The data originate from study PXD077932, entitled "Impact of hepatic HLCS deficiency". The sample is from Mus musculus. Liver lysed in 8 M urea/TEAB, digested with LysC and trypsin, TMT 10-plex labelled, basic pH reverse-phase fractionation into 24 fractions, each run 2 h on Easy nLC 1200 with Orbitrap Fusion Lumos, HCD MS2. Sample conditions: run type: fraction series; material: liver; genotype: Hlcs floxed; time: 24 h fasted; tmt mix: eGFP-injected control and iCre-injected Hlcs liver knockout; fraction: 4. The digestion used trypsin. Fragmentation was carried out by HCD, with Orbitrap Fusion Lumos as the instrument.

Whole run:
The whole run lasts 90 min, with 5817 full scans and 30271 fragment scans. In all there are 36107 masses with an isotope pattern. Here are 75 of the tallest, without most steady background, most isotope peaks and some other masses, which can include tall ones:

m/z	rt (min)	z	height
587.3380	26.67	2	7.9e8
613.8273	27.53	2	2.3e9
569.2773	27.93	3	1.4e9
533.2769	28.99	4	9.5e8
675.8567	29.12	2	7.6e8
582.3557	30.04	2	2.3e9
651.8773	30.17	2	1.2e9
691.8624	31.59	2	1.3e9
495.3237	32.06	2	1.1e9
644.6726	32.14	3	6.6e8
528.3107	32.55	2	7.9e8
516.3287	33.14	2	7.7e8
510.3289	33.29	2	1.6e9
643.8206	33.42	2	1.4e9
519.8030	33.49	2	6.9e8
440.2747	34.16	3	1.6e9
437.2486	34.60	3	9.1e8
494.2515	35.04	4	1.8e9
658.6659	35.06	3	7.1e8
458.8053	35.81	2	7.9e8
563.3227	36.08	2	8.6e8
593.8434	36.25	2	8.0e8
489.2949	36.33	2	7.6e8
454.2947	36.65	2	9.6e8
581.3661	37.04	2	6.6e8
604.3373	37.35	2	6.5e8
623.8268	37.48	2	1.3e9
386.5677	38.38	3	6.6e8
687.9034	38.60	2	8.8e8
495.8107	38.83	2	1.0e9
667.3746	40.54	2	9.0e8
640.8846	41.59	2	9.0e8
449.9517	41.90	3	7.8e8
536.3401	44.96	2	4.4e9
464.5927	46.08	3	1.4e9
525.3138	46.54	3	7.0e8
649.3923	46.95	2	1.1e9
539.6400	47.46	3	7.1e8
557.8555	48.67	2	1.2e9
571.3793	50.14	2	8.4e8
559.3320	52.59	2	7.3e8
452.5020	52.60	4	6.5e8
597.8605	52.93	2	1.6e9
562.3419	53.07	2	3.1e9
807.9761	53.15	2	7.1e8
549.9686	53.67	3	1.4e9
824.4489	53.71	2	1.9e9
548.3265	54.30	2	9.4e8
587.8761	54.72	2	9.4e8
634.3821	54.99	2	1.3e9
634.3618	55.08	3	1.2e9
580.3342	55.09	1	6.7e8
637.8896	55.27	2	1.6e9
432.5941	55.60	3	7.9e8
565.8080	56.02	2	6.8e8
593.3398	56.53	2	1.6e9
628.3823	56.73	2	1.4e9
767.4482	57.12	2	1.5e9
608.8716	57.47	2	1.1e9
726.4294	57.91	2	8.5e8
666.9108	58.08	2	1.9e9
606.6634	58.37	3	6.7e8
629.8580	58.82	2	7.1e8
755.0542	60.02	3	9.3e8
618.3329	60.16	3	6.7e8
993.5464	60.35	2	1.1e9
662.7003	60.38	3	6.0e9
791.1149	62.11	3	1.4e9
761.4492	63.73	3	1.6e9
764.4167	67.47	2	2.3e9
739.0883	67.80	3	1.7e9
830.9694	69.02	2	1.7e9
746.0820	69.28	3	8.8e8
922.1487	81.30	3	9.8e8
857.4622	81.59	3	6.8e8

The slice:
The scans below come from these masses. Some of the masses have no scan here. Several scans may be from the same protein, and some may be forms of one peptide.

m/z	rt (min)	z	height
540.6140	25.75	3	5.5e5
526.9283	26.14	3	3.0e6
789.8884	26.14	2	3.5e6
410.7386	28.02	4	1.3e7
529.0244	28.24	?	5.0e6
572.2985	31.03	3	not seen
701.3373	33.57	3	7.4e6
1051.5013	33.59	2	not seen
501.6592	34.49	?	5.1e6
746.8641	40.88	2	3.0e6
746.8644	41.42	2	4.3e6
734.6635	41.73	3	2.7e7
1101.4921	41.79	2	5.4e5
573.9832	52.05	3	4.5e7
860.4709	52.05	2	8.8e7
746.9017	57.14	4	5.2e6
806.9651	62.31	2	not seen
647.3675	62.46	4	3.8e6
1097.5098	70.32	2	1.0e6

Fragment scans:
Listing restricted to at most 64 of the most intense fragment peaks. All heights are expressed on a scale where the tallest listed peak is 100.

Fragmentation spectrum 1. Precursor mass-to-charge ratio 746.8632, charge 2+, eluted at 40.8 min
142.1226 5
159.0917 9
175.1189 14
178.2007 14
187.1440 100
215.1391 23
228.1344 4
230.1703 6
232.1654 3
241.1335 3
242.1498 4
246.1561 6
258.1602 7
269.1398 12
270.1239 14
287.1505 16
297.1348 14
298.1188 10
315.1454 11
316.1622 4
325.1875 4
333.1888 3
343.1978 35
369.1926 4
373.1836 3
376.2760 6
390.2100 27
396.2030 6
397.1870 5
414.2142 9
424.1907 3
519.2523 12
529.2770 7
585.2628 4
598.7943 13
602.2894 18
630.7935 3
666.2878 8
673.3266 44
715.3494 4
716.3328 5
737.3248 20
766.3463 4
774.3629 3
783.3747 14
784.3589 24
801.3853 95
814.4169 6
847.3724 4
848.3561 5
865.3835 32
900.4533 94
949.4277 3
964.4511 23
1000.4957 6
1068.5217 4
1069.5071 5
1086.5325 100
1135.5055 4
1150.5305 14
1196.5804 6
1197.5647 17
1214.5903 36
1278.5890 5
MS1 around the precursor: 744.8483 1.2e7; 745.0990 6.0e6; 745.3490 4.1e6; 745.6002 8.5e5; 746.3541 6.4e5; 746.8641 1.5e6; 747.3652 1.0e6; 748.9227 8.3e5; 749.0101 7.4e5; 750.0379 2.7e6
Ion assignments: 159.0917 immonium W, 175.1189 y1, 187.1440 a2, 215.1391 b2, 246.1561 y2, 316.1622 y3-NH3, 325.1875 b3-H2O, 333.1888 y3, 343.1978 b3, 373.1836 y4-NH3, 390.2100 y4, 414.2142 int QWV, 424.1907 y8-H2O^2, 519.2523 y5, 529.2770 b4, 602.2894 y6-CH4SO, 630.7935 y11-H2O^2, 666.2878 y6, 673.3266 y7-CH4SO, 737.3248 y7, 801.3853 y8-CH4SO, 847.3724 y8-H2O, 848.3561 y8-NH3, 865.3835 y8, 900.4533 y9-CH4SO, 964.4511 y9, 1086.5325 y10-CH4SO, 1150.5305 y10, 1214.5903 y11-CH4SO, 1278.5890 y11
Ranked matches: {"TIQWVQAM(ox)EGSAR": "very high"}
From: 3 beta-hydroxysteroid dehydrogenase type 7 (Hsd3b7, Q9EQC1)

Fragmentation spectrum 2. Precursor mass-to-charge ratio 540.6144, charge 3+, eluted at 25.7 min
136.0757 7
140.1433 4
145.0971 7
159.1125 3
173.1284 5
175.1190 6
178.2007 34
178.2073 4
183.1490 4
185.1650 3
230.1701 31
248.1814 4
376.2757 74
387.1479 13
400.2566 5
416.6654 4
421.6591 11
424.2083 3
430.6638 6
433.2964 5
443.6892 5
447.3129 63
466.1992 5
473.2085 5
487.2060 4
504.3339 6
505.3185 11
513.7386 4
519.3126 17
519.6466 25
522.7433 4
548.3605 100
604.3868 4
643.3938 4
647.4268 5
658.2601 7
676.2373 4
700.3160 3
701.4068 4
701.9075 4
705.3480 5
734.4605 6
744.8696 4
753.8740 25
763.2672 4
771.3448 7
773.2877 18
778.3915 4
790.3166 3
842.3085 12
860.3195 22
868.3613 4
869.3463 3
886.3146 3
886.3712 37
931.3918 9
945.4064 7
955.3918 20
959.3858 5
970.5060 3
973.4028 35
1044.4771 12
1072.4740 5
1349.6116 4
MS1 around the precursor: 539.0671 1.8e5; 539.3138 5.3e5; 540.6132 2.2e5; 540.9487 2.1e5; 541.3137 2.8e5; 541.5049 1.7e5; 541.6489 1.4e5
Ion assignments: 183.1490 a2, 230.1701 intact tag, 376.2757 y1, 443.6892 b7^2, 447.3129 y2, 487.2060 b8^2, 548.3605 y3, 647.4268 y4, 658.2601 int PC(cam)RED, 705.3480 y10^2, 734.4605 y5, 744.8696 y11-H2O^2, 753.8740 y11^2, 771.3448 b6, 773.2877 int PC(cam)REDD, 868.3613 b7-H2O, 869.3463 b7-NH3, 886.3712 b7, 945.4064 a8, 955.3918 b8-H2O, 973.4028 b8, 1044.4771 a9, 1072.4740 b9
Ranked matches: {"LPC(cam)REDDSVTAK(tmt)": "very high"}
From: ARF GTPase-activating protein GIT2 (Git2, Q9JLQ2)

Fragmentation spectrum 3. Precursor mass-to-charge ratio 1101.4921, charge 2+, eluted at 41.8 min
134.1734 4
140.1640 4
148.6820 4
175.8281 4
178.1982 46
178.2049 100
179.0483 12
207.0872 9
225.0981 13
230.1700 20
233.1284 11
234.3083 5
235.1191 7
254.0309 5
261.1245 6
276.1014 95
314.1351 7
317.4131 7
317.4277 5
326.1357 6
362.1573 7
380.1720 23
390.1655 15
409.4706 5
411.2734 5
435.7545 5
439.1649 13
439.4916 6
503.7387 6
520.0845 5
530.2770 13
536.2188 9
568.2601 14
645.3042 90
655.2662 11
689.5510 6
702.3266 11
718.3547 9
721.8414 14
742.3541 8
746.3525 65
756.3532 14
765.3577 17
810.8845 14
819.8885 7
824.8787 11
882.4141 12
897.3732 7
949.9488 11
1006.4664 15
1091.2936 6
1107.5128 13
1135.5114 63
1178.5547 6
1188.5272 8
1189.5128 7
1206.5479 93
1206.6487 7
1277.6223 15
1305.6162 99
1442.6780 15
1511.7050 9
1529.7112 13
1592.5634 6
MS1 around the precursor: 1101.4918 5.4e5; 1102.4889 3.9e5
Ion assignments: 179.0483 y1, 207.0872 int HS-H2O, 225.0981 int HS, 230.1700 intact tag, 233.1284 int PY-CO, 235.1191 int HP, 261.1245 int PY, 276.1014 y2, 314.1351 int DTP, 362.1573 int HSH, 390.1655 int PYE, 439.1649 y3, 530.2770 b3, 536.2188 y4, 645.3042 b4, 718.3547 a5, 721.8414 b11^2, 746.3525 b5, 756.3532 b12-H2O^2, 765.3577 b12^2, 824.8787 b13-H2O^2, 882.4141 b14^2, 897.3732 y7, 1006.4664 b7, 1107.5128 a8, 1135.5114 b8, 1178.5547 a9, 1188.5272 b9-H2O, 1189.5128 b9-NH3, 1206.5479 b9, 1277.6223 a10, 1305.6162 b10, 1442.6780 b11, 1511.7050 b12-H2O, 1529.7112 b12
Ranked matches: {"(tmt)-GNEDTPYEAVHSHPYPC(cam)": "very high"}
From: 3 beta-hydroxysteroid dehydrogenase type 7 (Hsd3b7, Q9EQC1)

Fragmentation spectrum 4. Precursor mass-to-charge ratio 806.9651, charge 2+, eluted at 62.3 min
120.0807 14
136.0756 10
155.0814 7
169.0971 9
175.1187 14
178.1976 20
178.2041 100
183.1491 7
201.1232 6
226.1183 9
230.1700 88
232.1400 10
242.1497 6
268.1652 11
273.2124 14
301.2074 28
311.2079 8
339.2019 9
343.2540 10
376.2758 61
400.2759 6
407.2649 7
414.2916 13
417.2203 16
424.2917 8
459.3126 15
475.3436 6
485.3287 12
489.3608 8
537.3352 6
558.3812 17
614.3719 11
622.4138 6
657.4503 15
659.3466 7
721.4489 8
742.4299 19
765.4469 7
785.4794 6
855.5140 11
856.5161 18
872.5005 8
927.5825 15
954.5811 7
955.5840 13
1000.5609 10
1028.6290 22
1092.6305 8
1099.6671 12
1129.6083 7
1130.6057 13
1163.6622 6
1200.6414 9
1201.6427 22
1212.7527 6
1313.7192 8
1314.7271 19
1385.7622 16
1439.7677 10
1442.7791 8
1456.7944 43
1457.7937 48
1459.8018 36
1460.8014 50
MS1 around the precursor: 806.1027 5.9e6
Ion assignments: 175.1187 y1, 230.1700 intact tag, 232.1400 y2, 273.2124 a1, 301.2074 b1, 414.2916 b2, 417.2203 y4, 485.3287 b3, 614.3719 b4, 659.3466 y6, 742.4299 b5, 855.5140 b6, 954.5811 b7
Ranked matches: {"(tmt)-ALAEQLVLEANGR": "very high"}
From: 3 beta-hydroxysteroid dehydrogenase type 7 (Hsd3b7, Q9EQC1)

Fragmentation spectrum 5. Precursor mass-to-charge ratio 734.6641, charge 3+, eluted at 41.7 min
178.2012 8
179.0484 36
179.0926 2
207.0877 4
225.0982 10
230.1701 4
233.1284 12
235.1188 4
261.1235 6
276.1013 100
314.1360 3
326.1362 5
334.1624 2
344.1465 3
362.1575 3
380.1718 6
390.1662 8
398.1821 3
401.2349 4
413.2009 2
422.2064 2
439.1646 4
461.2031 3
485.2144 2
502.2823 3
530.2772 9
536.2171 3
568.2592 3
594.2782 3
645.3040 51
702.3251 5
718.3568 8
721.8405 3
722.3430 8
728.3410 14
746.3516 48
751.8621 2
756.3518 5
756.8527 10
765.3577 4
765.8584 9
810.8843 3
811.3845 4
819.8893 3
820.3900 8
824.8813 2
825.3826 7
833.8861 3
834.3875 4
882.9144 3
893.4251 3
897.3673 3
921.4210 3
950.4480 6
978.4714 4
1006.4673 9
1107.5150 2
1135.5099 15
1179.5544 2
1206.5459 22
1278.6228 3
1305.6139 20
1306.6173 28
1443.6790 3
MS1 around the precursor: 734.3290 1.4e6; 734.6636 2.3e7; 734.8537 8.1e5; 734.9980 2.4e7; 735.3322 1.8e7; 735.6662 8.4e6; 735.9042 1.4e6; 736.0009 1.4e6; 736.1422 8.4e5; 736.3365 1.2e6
The same neutral mass as scan 3, at another charge and at about the same time. Shared peaks include that scan's b10, b11^2, b12^2, y1, y2, y3, y4 and y7.
Ion assignments: 179.0484 y1, 207.0877 int HS-H2O, 225.0982 int HS, 230.1701 intact tag, 233.1284 int PY-CO, 235.1188 int HP, 261.1235 int PY, 276.1013 y2, 314.1360 int DTP, 344.1465 int HSH-H2O, 362.1575 int HSH, 390.1662 int PYE, 398.1821 int HPY, 401.2349 b2, 439.1646 y3, 461.2031 int PYEA, 485.2144 int SHPY, 502.2823 a3, 530.2772 b3, 536.2171 y4, 645.3040 b4, 718.3568 a5, 721.8405 b11^2, 728.3410 b5-H2O, 746.3516 b5, 756.3518 b12-H2O^2, 765.3577 b12^2, 824.8813 b13-H2O^2, 833.8861 b13^2, 834.3875 b13^2+i, 897.3673 y7, 978.4714 a7, 1006.4673 b7, 1107.5150 a8, 1135.5099 b8, 1206.5459 b9, 1305.6139 b10, 1306.6173 b10+i
Ranked matches: {"(tmt)-GNEDTPYEAVHSHPYPC(cam)": "very high"}
From: 3 beta-hydroxysteroid dehydrogenase type 7 (Hsd3b7, Q9EQC1)

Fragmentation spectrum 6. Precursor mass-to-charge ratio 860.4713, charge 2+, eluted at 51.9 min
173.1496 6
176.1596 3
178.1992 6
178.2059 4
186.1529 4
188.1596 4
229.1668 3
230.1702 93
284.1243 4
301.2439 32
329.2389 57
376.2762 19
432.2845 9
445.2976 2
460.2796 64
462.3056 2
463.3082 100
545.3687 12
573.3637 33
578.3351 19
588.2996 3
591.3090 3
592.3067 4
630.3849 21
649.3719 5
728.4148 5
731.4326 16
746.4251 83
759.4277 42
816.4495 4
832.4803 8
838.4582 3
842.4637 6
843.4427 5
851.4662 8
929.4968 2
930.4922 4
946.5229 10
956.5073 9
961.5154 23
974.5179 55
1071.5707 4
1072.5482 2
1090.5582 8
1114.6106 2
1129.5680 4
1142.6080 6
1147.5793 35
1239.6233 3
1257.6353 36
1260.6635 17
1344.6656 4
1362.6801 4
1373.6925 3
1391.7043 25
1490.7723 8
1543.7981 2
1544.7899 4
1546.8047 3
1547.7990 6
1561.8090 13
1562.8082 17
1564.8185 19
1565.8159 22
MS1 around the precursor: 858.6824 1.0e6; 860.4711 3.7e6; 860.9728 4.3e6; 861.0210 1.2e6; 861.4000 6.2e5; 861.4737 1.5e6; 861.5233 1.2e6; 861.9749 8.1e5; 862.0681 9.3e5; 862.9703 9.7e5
Ion assignments: 230.1702 intact tag, 284.1243 int PAD, 301.2439 a1, 329.2389 b1, 376.2762 y1, 432.2845 a2, 445.2976 y2-H2O, 460.2796 b2, 463.3082 y2, 545.3687 a3, 573.3637 b3, 578.3351 y3, 630.3849 b4, 649.3719 y4, 728.4148 y5-H2O, 731.4326 a5, 746.4251 y5, 759.4277 b5, 842.4637 b6-H2O, 843.4427 y6-NH3, 851.4662 precursor-H2O^2, 946.5229 a7, 956.5073 b7-H2O, 961.5154 y7, 974.5179 b7, 1071.5707 b8, 1072.5482 y8-H2O, 1090.5582 y8, 1114.6106 a9, 1129.5680 y9-H2O, 1142.6080 b9, 1147.5793 y9, 1239.6233 b10-H2O, 1257.6353 b10, 1260.6635 y10, 1344.6656 b11, 1373.6925 y11-H2O, 1391.7043 y11
Ranked matches: {"(tmt)-VMLGETNPADSK(tmt)": "very high"}
From: Nucleoside diphosphate kinase A (Nme1, P15532) (or a close relative)

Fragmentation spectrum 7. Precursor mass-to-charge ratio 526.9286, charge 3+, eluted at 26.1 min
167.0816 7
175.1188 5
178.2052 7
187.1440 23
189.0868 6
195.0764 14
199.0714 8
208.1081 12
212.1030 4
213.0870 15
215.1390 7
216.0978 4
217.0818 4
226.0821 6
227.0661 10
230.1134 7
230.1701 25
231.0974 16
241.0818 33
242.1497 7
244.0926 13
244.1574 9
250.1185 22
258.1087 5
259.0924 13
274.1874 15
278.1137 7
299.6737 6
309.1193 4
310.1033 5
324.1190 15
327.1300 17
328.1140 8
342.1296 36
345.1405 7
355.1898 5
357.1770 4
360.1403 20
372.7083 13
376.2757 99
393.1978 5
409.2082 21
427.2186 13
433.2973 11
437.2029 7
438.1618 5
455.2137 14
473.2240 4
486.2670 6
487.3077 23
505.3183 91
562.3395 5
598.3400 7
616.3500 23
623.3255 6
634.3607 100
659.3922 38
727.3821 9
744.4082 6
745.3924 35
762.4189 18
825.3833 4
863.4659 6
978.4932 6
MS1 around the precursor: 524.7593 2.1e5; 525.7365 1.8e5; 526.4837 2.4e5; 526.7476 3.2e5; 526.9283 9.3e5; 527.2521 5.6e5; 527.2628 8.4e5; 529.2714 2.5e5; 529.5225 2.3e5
Ion assignments: 187.1440 int TI-CO, 189.0868 int DT-CO, 199.0714 int DT-H2O, 212.1030 int TQ-H2O, 215.1390 int TI, 216.0978 int QD-CO, 217.0818 int DT, 230.1134 int TQ, 230.1701 intact tag, 231.0974 a2, 241.0818 b2-H2O, 242.1497 int IQ, 244.0926 int QD, 244.1574 y2-H2O^2, 258.1087 int QE, 259.0924 b2, 327.1300 int QDT-H2O, 342.1296 b3-H2O, 345.1405 int QDT, 357.1770 int IQD, 360.1403 b3, 372.7083 y4-H2O^2, 376.2757 y1, 455.2137 b4-H2O, 473.2240 b4, 487.3077 y2-H2O, 505.3183 y2, 616.3500 y3-H2O, 634.3607 y3, 744.4082 y4-H2O, 745.3924 y4-NH3, 762.4189 y4, 863.4659 y5, 978.4932 y6
Ranked matches: {"EETIQDTQEEK(tmt)": "very high"}
From: Band 4.1-like protein 2 (Epb41l2, O70318)

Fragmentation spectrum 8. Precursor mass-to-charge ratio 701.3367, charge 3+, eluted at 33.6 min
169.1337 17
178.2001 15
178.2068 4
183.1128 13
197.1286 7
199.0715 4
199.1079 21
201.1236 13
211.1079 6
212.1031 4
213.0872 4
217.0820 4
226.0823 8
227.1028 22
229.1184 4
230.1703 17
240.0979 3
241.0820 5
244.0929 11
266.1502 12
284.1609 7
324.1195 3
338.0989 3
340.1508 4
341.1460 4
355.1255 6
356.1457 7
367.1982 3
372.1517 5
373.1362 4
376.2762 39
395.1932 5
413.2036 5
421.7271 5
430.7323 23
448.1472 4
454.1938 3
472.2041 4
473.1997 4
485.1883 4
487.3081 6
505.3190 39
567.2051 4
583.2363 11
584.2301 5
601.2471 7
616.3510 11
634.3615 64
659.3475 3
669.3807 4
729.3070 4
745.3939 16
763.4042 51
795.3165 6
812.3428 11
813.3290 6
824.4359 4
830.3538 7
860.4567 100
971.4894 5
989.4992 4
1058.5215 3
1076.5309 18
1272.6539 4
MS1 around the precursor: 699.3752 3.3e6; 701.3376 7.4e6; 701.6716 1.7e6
Ion assignments: 169.1337 int PV-CO, 197.1286 int PV, 199.0715 int SE-H2O, 199.1079 int TP, 201.1236 a2, 211.1079 b2-H2O, 217.0820 int SE, 226.0823 int EN-H2O, 227.1028 int EP, 229.1184 b2, 230.1703 intact tag, 244.0929 int EN, 266.1502 int PVS-H2O, 284.1609 int PVS, 340.1508 b3-H2O, 355.1255 int ENE-H2O, 356.1457 int EPE, 372.1517 int NEQ, 373.1362 int ENE, 376.2762 y1, 413.2036 int PVSE, 421.7271 y5-H2O^2, 430.7323 y5^2, 454.1938 b4-H2O, 472.2041 b4, 473.1997 int NEQT, 485.1883 int EPEE, 487.3081 y2-H2O, 505.3190 y2, 583.2363 b5-H2O, 601.2471 b5, 616.3510 y3-H2O, 634.3615 y3, 729.3070 b6, 745.3939 y4-H2O, 763.4042 y4, 812.3428 b7-H2O, 813.3290 b7-NH3, 830.3538 b7, 860.4567 y5, 971.4894 y6-H2O, 989.4992 y6, 1058.5215 y7-H2O, 1076.5309 y7, 1272.6539 y9
Ranked matches: {"EVENEQTPVSEPEEEK(tmt)": "very high"}
From: Band 4.1-like protein 2 (Epb41l2, O70318)

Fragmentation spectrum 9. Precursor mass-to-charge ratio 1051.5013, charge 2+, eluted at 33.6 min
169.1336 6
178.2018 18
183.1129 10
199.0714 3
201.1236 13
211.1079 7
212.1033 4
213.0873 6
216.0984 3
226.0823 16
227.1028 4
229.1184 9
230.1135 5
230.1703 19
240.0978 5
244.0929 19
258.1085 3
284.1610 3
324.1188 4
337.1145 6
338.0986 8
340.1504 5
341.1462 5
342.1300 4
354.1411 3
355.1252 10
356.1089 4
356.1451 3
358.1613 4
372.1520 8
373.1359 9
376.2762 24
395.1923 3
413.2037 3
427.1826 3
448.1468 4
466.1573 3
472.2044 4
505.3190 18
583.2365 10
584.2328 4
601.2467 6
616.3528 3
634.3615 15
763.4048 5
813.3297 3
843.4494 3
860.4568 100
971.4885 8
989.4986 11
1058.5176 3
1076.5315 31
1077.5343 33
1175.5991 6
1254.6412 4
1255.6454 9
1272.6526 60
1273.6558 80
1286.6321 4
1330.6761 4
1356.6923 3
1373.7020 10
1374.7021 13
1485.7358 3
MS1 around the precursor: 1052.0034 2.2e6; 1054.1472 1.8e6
The same neutral mass as scan 8, at another charge and at about the same time. Shared peaks include scan 8's y1, y2, y3, y4, y5, y6, y7 and y9.
Ion assignments: 201.1236 a2, 211.1079 b2-H2O, 212.1033 int QT-H2O, 216.0984 int EN-CO, 226.0823 int EN-H2O, 227.1028 int EP, 229.1184 b2, 230.1135 int QT, 230.1703 intact tag, 240.0978 int EQ-H2O, 244.0929 int EN, 258.1085 int EQ, 284.1610 int PVS, 340.1504 b3-H2O, 354.1411 int NEQ-H2O, 355.1252 int ENE-H2O, 356.1451 int EPE, 358.1613 b3, 372.1520 int NEQ, 373.1359 int ENE, 376.2762 y1, 413.2037 int PVSE, 472.2044 b4, 505.3190 y2, 583.2365 b5-H2O, 601.2467 b5, 616.3528 y3-H2O, 634.3615 y3, 763.4048 y4, 813.3297 b7-NH3, 860.4568 y5, 971.4885 y6-H2O, 989.4986 y6, 1058.5176 y7-H2O, 1076.5315 y7, 1077.5343 y7+i, 1175.5991 y8, 1254.6412 y9-H2O, 1272.6526 y9, 1273.6558 y9+i, 1373.7020 y10, 1374.7021 y10+i
Ranked matches: {"EVENEQTPVSEPEEEK(tmt)": "very high"}
From: Band 4.1-like protein 2 (Epb41l2, O70318)

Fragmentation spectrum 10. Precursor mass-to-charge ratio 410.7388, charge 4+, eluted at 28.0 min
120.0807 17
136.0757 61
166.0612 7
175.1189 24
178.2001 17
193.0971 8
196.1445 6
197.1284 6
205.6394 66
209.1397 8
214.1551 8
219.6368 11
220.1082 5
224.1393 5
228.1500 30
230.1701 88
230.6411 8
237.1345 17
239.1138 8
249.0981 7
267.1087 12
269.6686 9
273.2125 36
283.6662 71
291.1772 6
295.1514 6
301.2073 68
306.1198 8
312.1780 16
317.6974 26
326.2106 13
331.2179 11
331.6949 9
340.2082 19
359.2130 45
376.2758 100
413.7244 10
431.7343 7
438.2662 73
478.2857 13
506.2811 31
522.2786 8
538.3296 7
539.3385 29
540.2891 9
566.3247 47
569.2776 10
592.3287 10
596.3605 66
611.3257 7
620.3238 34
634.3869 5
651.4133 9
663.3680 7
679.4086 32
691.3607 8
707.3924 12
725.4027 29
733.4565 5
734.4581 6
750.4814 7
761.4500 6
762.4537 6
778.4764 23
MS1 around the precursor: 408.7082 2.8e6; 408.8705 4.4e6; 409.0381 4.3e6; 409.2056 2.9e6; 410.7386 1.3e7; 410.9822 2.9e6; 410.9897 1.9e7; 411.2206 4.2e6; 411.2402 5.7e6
Ion assignments: 136.0757 immonium Y, 209.1397 int VH-CO, 219.6368 b2^2, 230.1701 intact tag, 237.1345 int VH, 239.1138 int HE-CO, 249.0981 int HE-H2O, 267.1087 int HE, 273.2125 a1, 283.6662 b3^2, 301.2073 b1, 331.6949 b4-NH3^2, 340.2082 b4^2, 376.2758 y1, 431.7343 y5^2, 438.2662 b2, 538.3296 a3, 539.3385 y2, 566.3247 b3, 596.3605 y3, 651.4133 a4, 679.4086 b4, 707.3924 y4-H2O, 725.4027 y4, 750.4814 a5, 761.4500 b5-NH3, 778.4764 b5
Ranked matches: {"(tmt)-AHQLVHEGYK(tmt)": "very high"}
From: Serine/threonine-protein phosphatase 6 catalytic subunit (Ppp6c, Q9CQR6)
Further peaks fit a co-eluting peptide: (tmt)-EFNAEVHR/3 at m/z 410.89, with 175.1189 y1, 312.1780 y2, 506.2811 b2, 540.2891 y4, 611.3257 y5, 620.3238 b3, 691.3607 b4

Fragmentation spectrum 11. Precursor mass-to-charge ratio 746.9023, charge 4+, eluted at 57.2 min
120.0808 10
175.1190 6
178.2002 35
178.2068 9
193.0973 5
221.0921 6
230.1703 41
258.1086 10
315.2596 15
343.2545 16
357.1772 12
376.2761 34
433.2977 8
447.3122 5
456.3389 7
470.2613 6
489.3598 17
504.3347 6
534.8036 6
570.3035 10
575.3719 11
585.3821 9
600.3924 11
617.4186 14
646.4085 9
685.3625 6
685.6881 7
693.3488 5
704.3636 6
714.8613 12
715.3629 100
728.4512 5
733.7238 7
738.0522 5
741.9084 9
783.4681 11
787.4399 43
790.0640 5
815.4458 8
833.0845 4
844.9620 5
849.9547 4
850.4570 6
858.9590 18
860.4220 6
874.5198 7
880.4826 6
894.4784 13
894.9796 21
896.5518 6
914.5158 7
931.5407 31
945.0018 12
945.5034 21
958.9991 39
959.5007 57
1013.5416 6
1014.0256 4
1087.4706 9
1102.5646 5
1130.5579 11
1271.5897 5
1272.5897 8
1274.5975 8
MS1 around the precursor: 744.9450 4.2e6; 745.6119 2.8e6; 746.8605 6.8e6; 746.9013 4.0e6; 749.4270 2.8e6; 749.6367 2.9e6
Ion assignments: 120.0808 immonium F, 230.1703 intact tag, 258.1086 int QE, 315.2596 a1, 343.2545 b1, 376.2761 y1, 456.3389 b2, 489.3598 y2, 534.8036 y7^2, 585.3821 b3, 600.3924 y3-NH3, 617.4186 y3, 685.3625 b10^2, 704.3636 b17^3, 728.4512 y4-H2O, 741.9084 b11^2, 787.4399 b5, 790.0640 b19^3, 815.4458 b12^2, 849.9547 b13-H2O^2, 850.4570 b13-H2O^2+i, 858.9590 b13^2, 874.5198 y5, 894.4784 b14^2, 894.9796 b14^2+i, 914.5158 y6-NH3, 931.5407 y6, 958.9991 b15^2, 959.5007 b15^2+i, 1013.5416 b7-NH3
Ranked matches: {"(tmt)-LLESDSRPQNLFSAEHGQEQLK(tmt)": "very high"}
From: Ubiquitin-like modifier-activating enzyme 7 (Uba7, Q9DBK7)

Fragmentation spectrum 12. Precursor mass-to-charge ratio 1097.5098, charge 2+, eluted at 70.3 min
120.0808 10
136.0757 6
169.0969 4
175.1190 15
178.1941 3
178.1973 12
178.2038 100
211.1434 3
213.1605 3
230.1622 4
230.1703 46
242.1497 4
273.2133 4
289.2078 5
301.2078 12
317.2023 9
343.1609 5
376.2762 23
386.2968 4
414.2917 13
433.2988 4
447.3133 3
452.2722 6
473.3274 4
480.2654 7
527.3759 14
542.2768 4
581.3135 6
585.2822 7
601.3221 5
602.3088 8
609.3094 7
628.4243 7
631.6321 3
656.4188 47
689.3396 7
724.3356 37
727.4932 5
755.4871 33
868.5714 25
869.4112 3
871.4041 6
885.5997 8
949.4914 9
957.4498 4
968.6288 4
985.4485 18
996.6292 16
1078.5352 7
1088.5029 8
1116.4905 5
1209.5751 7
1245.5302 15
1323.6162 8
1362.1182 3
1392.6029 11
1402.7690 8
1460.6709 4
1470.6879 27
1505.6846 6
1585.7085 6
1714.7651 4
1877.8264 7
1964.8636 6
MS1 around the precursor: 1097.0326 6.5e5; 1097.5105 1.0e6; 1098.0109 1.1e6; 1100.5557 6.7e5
Ion assignments: 120.0808 immonium F, 136.0757 immonium Y, 175.1190 y1, 230.1703 intact tag, 289.2078 a1, 317.2023 b1, 452.2722 a2, 480.2654 b2, 581.3135 a3, 585.2822 y5-NH3, 602.3088 y5, 609.3094 b3, 689.3396 y6, 724.3356 b4, 871.4041 b5, 949.4914 y8, 957.4498 a6, 985.4485 b6, 1078.5352 y9, 1088.5029 precursor-H2O^2, 1116.4905 b7, 1209.5751 y10, 1245.5302 b8, 1323.6162 y11, 1392.6029 b9, 1470.6879 y12, 1505.6846 b10, 1585.7085 y13, 1714.7651 y14, 1877.8264 y15
Ranked matches: {"(tmt)-SYEDFNMEFLSPC(cam)GLR": "very high"}
From: 3 beta-hydroxysteroid dehydrogenase type 7 (Hsd3b7, Q9EQC1)

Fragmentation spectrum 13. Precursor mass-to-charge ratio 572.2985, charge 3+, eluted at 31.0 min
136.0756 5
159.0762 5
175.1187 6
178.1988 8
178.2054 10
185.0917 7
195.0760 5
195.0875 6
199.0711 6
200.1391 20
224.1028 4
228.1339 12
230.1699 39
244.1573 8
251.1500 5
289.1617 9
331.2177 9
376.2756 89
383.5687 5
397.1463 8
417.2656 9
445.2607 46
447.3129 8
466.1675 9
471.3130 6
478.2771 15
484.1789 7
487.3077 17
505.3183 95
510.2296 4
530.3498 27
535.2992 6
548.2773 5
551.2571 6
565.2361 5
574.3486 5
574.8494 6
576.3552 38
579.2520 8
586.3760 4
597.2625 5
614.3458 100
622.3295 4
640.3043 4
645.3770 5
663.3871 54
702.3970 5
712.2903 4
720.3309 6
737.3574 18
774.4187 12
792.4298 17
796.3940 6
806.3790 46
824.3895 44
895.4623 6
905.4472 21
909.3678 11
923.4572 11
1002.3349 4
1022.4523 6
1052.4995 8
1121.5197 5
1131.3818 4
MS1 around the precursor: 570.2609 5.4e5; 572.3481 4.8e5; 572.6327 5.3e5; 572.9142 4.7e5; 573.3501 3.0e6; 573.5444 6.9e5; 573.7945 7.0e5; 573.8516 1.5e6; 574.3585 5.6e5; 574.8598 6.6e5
Ion assignments: 159.0762 int SA, 195.0875 int HG, 200.1391 a2, 228.1339 b2, 230.1699 intact tag, 244.1573 y2-H2O^2, 251.1500 int IH, 376.2756 y1, 397.1463 int HGSD, 478.2771 b4, 487.3077 y2-H2O, 505.3183 y2, 535.2992 b5, 576.3552 y3, 622.3295 b6, 645.3770 y4-H2O, 663.3871 y4, 720.3309 b7-NH3, 737.3574 b7, 774.4187 y5-H2O, 792.4298 y5, 796.3940 a8, 806.3790 b8-H2O, 824.3895 b8, 895.4623 a9, 905.4472 b9-H2O, 923.4572 b9, 1052.4995 b10, 1121.5197 b11-H2O
Ranked matches: {"NIIHGSDSVESAEK(tmt)": "very high"}
From: a variant or close relative of Nucleoside diphosphate kinase A (Nme1, P15532)

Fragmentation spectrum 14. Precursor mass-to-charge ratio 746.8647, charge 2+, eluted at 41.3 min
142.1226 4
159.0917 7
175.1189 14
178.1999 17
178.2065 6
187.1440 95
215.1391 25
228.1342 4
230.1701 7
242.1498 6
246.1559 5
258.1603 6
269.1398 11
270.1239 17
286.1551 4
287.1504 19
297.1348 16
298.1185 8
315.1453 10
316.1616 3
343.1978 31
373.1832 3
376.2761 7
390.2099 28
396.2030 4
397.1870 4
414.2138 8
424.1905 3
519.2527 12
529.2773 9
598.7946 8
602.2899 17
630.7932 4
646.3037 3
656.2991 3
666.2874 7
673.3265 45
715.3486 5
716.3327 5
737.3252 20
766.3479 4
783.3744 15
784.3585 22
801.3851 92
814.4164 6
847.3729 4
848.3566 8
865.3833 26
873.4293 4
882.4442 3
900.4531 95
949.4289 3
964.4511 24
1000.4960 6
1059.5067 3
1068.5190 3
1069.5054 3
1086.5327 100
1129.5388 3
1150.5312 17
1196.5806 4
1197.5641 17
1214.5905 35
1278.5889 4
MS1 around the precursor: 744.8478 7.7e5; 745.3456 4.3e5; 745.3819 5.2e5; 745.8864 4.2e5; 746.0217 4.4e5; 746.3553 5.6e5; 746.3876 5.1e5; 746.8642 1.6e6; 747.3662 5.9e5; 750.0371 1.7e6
Same precursor as scan 1 and at about the same time. Recurring here: that scan's y4, y5, y6, y7, y8, y9, y10 and y11.
Ion assignments: 159.0917 immonium W, 175.1189 y1, 187.1440 a2, 215.1391 b2, 246.1559 y2, 316.1616 y3-NH3, 343.1978 b3, 373.1832 y4-NH3, 390.2099 y4, 414.2138 int QWV, 424.1905 y8-H2O^2, 519.2527 y5, 529.2773 b4, 602.2899 y6-CH4SO, 630.7932 y11-H2O^2, 666.2874 y6, 673.3265 y7-CH4SO, 737.3252 y7, 801.3851 y8-CH4SO, 847.3729 y8-H2O, 848.3566 y8-NH3, 865.3833 y8, 900.4531 y9-CH4SO, 964.4511 y9, 1086.5327 y10-CH4SO, 1150.5312 y10, 1214.5905 y11-CH4SO, 1278.5889 y11
Ranked matches: {"TIQWVQAM(ox)EGSAR": "very high"}
From: 3 beta-hydroxysteroid dehydrogenase type 7 (Hsd3b7, Q9EQC1)

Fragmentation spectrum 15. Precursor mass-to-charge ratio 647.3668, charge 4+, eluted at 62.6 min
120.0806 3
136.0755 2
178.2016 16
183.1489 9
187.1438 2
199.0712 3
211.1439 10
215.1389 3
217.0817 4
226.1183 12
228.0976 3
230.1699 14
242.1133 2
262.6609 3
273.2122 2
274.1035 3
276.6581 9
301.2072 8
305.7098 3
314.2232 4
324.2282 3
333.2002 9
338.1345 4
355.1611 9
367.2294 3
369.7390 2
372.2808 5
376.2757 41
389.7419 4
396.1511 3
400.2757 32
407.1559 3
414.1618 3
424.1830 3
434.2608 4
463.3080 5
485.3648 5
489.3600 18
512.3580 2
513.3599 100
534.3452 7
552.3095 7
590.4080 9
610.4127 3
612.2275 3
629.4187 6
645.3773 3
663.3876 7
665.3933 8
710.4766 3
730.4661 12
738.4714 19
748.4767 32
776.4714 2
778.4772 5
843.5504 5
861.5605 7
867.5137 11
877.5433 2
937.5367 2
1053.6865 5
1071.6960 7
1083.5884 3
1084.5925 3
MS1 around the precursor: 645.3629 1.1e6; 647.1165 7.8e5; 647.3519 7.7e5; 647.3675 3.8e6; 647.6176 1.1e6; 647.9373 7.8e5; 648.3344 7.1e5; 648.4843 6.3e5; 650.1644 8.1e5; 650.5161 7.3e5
Ion assignments: 183.1489 int LP-CO, 187.1438 int IT-CO, 199.0712 int ES-H2O, 211.1439 int LP, 215.1389 int IT, 217.0817 int ES, 226.1183 int PQ, 230.1699 intact tag, 273.2122 a1, 274.1035 int SEG, 301.2072 b1, 324.2282 int PLI, 355.1611 int PQE, 372.2808 a2, 376.2757 y1, 400.2757 b2, 485.3648 a3, 489.3600 y2, 513.3599 b3, 590.4080 y3, 610.4127 b4, 629.4187 y4-H2O, 710.4766 a5, 730.4661 y5-H2O, 738.4714 b5, 748.4767 y5, 843.5504 y6-H2O, 861.5605 y6, 867.5137 b6, 1053.6865 y8-H2O, 1071.6960 y8, 1083.5884 b8, 1084.5925 y19-H2O^2
Ranked matches: {"(tmt)-AVLPQESEGSGTEPLITGTLK(tmt) at M+1": "very high"}
From: Protein AMBP (Ambp, Q07456)

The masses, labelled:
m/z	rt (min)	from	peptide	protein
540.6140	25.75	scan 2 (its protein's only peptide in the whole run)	LPC(cam)REDDSVTAK(tmt)	Git2 (rests on one peptide)
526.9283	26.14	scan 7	EETIQDTQEEK(tmt)	Epb41l2
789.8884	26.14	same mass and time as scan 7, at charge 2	EETIQDTQEEK(tmt)	Epb41l2
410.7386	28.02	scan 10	(tmt)-AHQLVHEGYK(tmt)	Ppp6c
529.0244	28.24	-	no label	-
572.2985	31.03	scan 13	NIIHGSDSVESAEK(tmt)	a variant or close relative of Nme1
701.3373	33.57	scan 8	EVENEQTPVSEPEEEK(tmt)	Epb41l2
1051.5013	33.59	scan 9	EVENEQTPVSEPEEEK(tmt)	Epb41l2
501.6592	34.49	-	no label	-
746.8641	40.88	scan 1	TIQWVQAM(ox)EGSAR	Hsd3b7
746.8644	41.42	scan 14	TIQWVQAM(ox)EGSAR	Hsd3b7
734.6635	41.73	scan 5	(tmt)-GNEDTPYEAVHSHPYPC(cam)	Hsd3b7
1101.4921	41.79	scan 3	(tmt)-GNEDTPYEAVHSHPYPC(cam)	Hsd3b7
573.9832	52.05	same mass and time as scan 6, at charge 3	(tmt)-VMLGETNPADSK(tmt)	Nme1 (or a close relative)
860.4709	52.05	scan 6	(tmt)-VMLGETNPADSK(tmt)	Nme1 (or a close relative)
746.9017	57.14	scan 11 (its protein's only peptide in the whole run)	(tmt)-LLESDSRPQNLFSAEHGQEQLK(tmt)	Uba7 (rests on one peptide)
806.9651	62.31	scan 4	(tmt)-ALAEQLVLEANGR	Hsd3b7
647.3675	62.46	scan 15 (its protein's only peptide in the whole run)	(tmt)-AVLPQESEGSGTEPLITGTLK(tmt) at M+1	Ambp (rests on one peptide)
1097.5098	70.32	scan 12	(tmt)-SYEDFNMEFLSPC(cam)GLR	Hsd3b7

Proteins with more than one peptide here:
- Scans 1, 3, 4, 5, 12 and 14: 4 peptides of 3 beta-hydroxysteroid dehydrogenase type 7 (Hsd3b7, Q9EQC1). These scans cover residues 145-161, 164-176, 267-282 and 357-369 of its 369 residues.
- Scans 6 and 13: 2 peptides of Nucleoside diphosphate kinase A (Nme1, P15532) or of its close relatives.
- Scans 7, 8 and 9: 2 peptides of Band 4.1-like protein 2 (Epb41l2, O70318). These scans cover residues 29-44 and 167-177 of its 988 residues.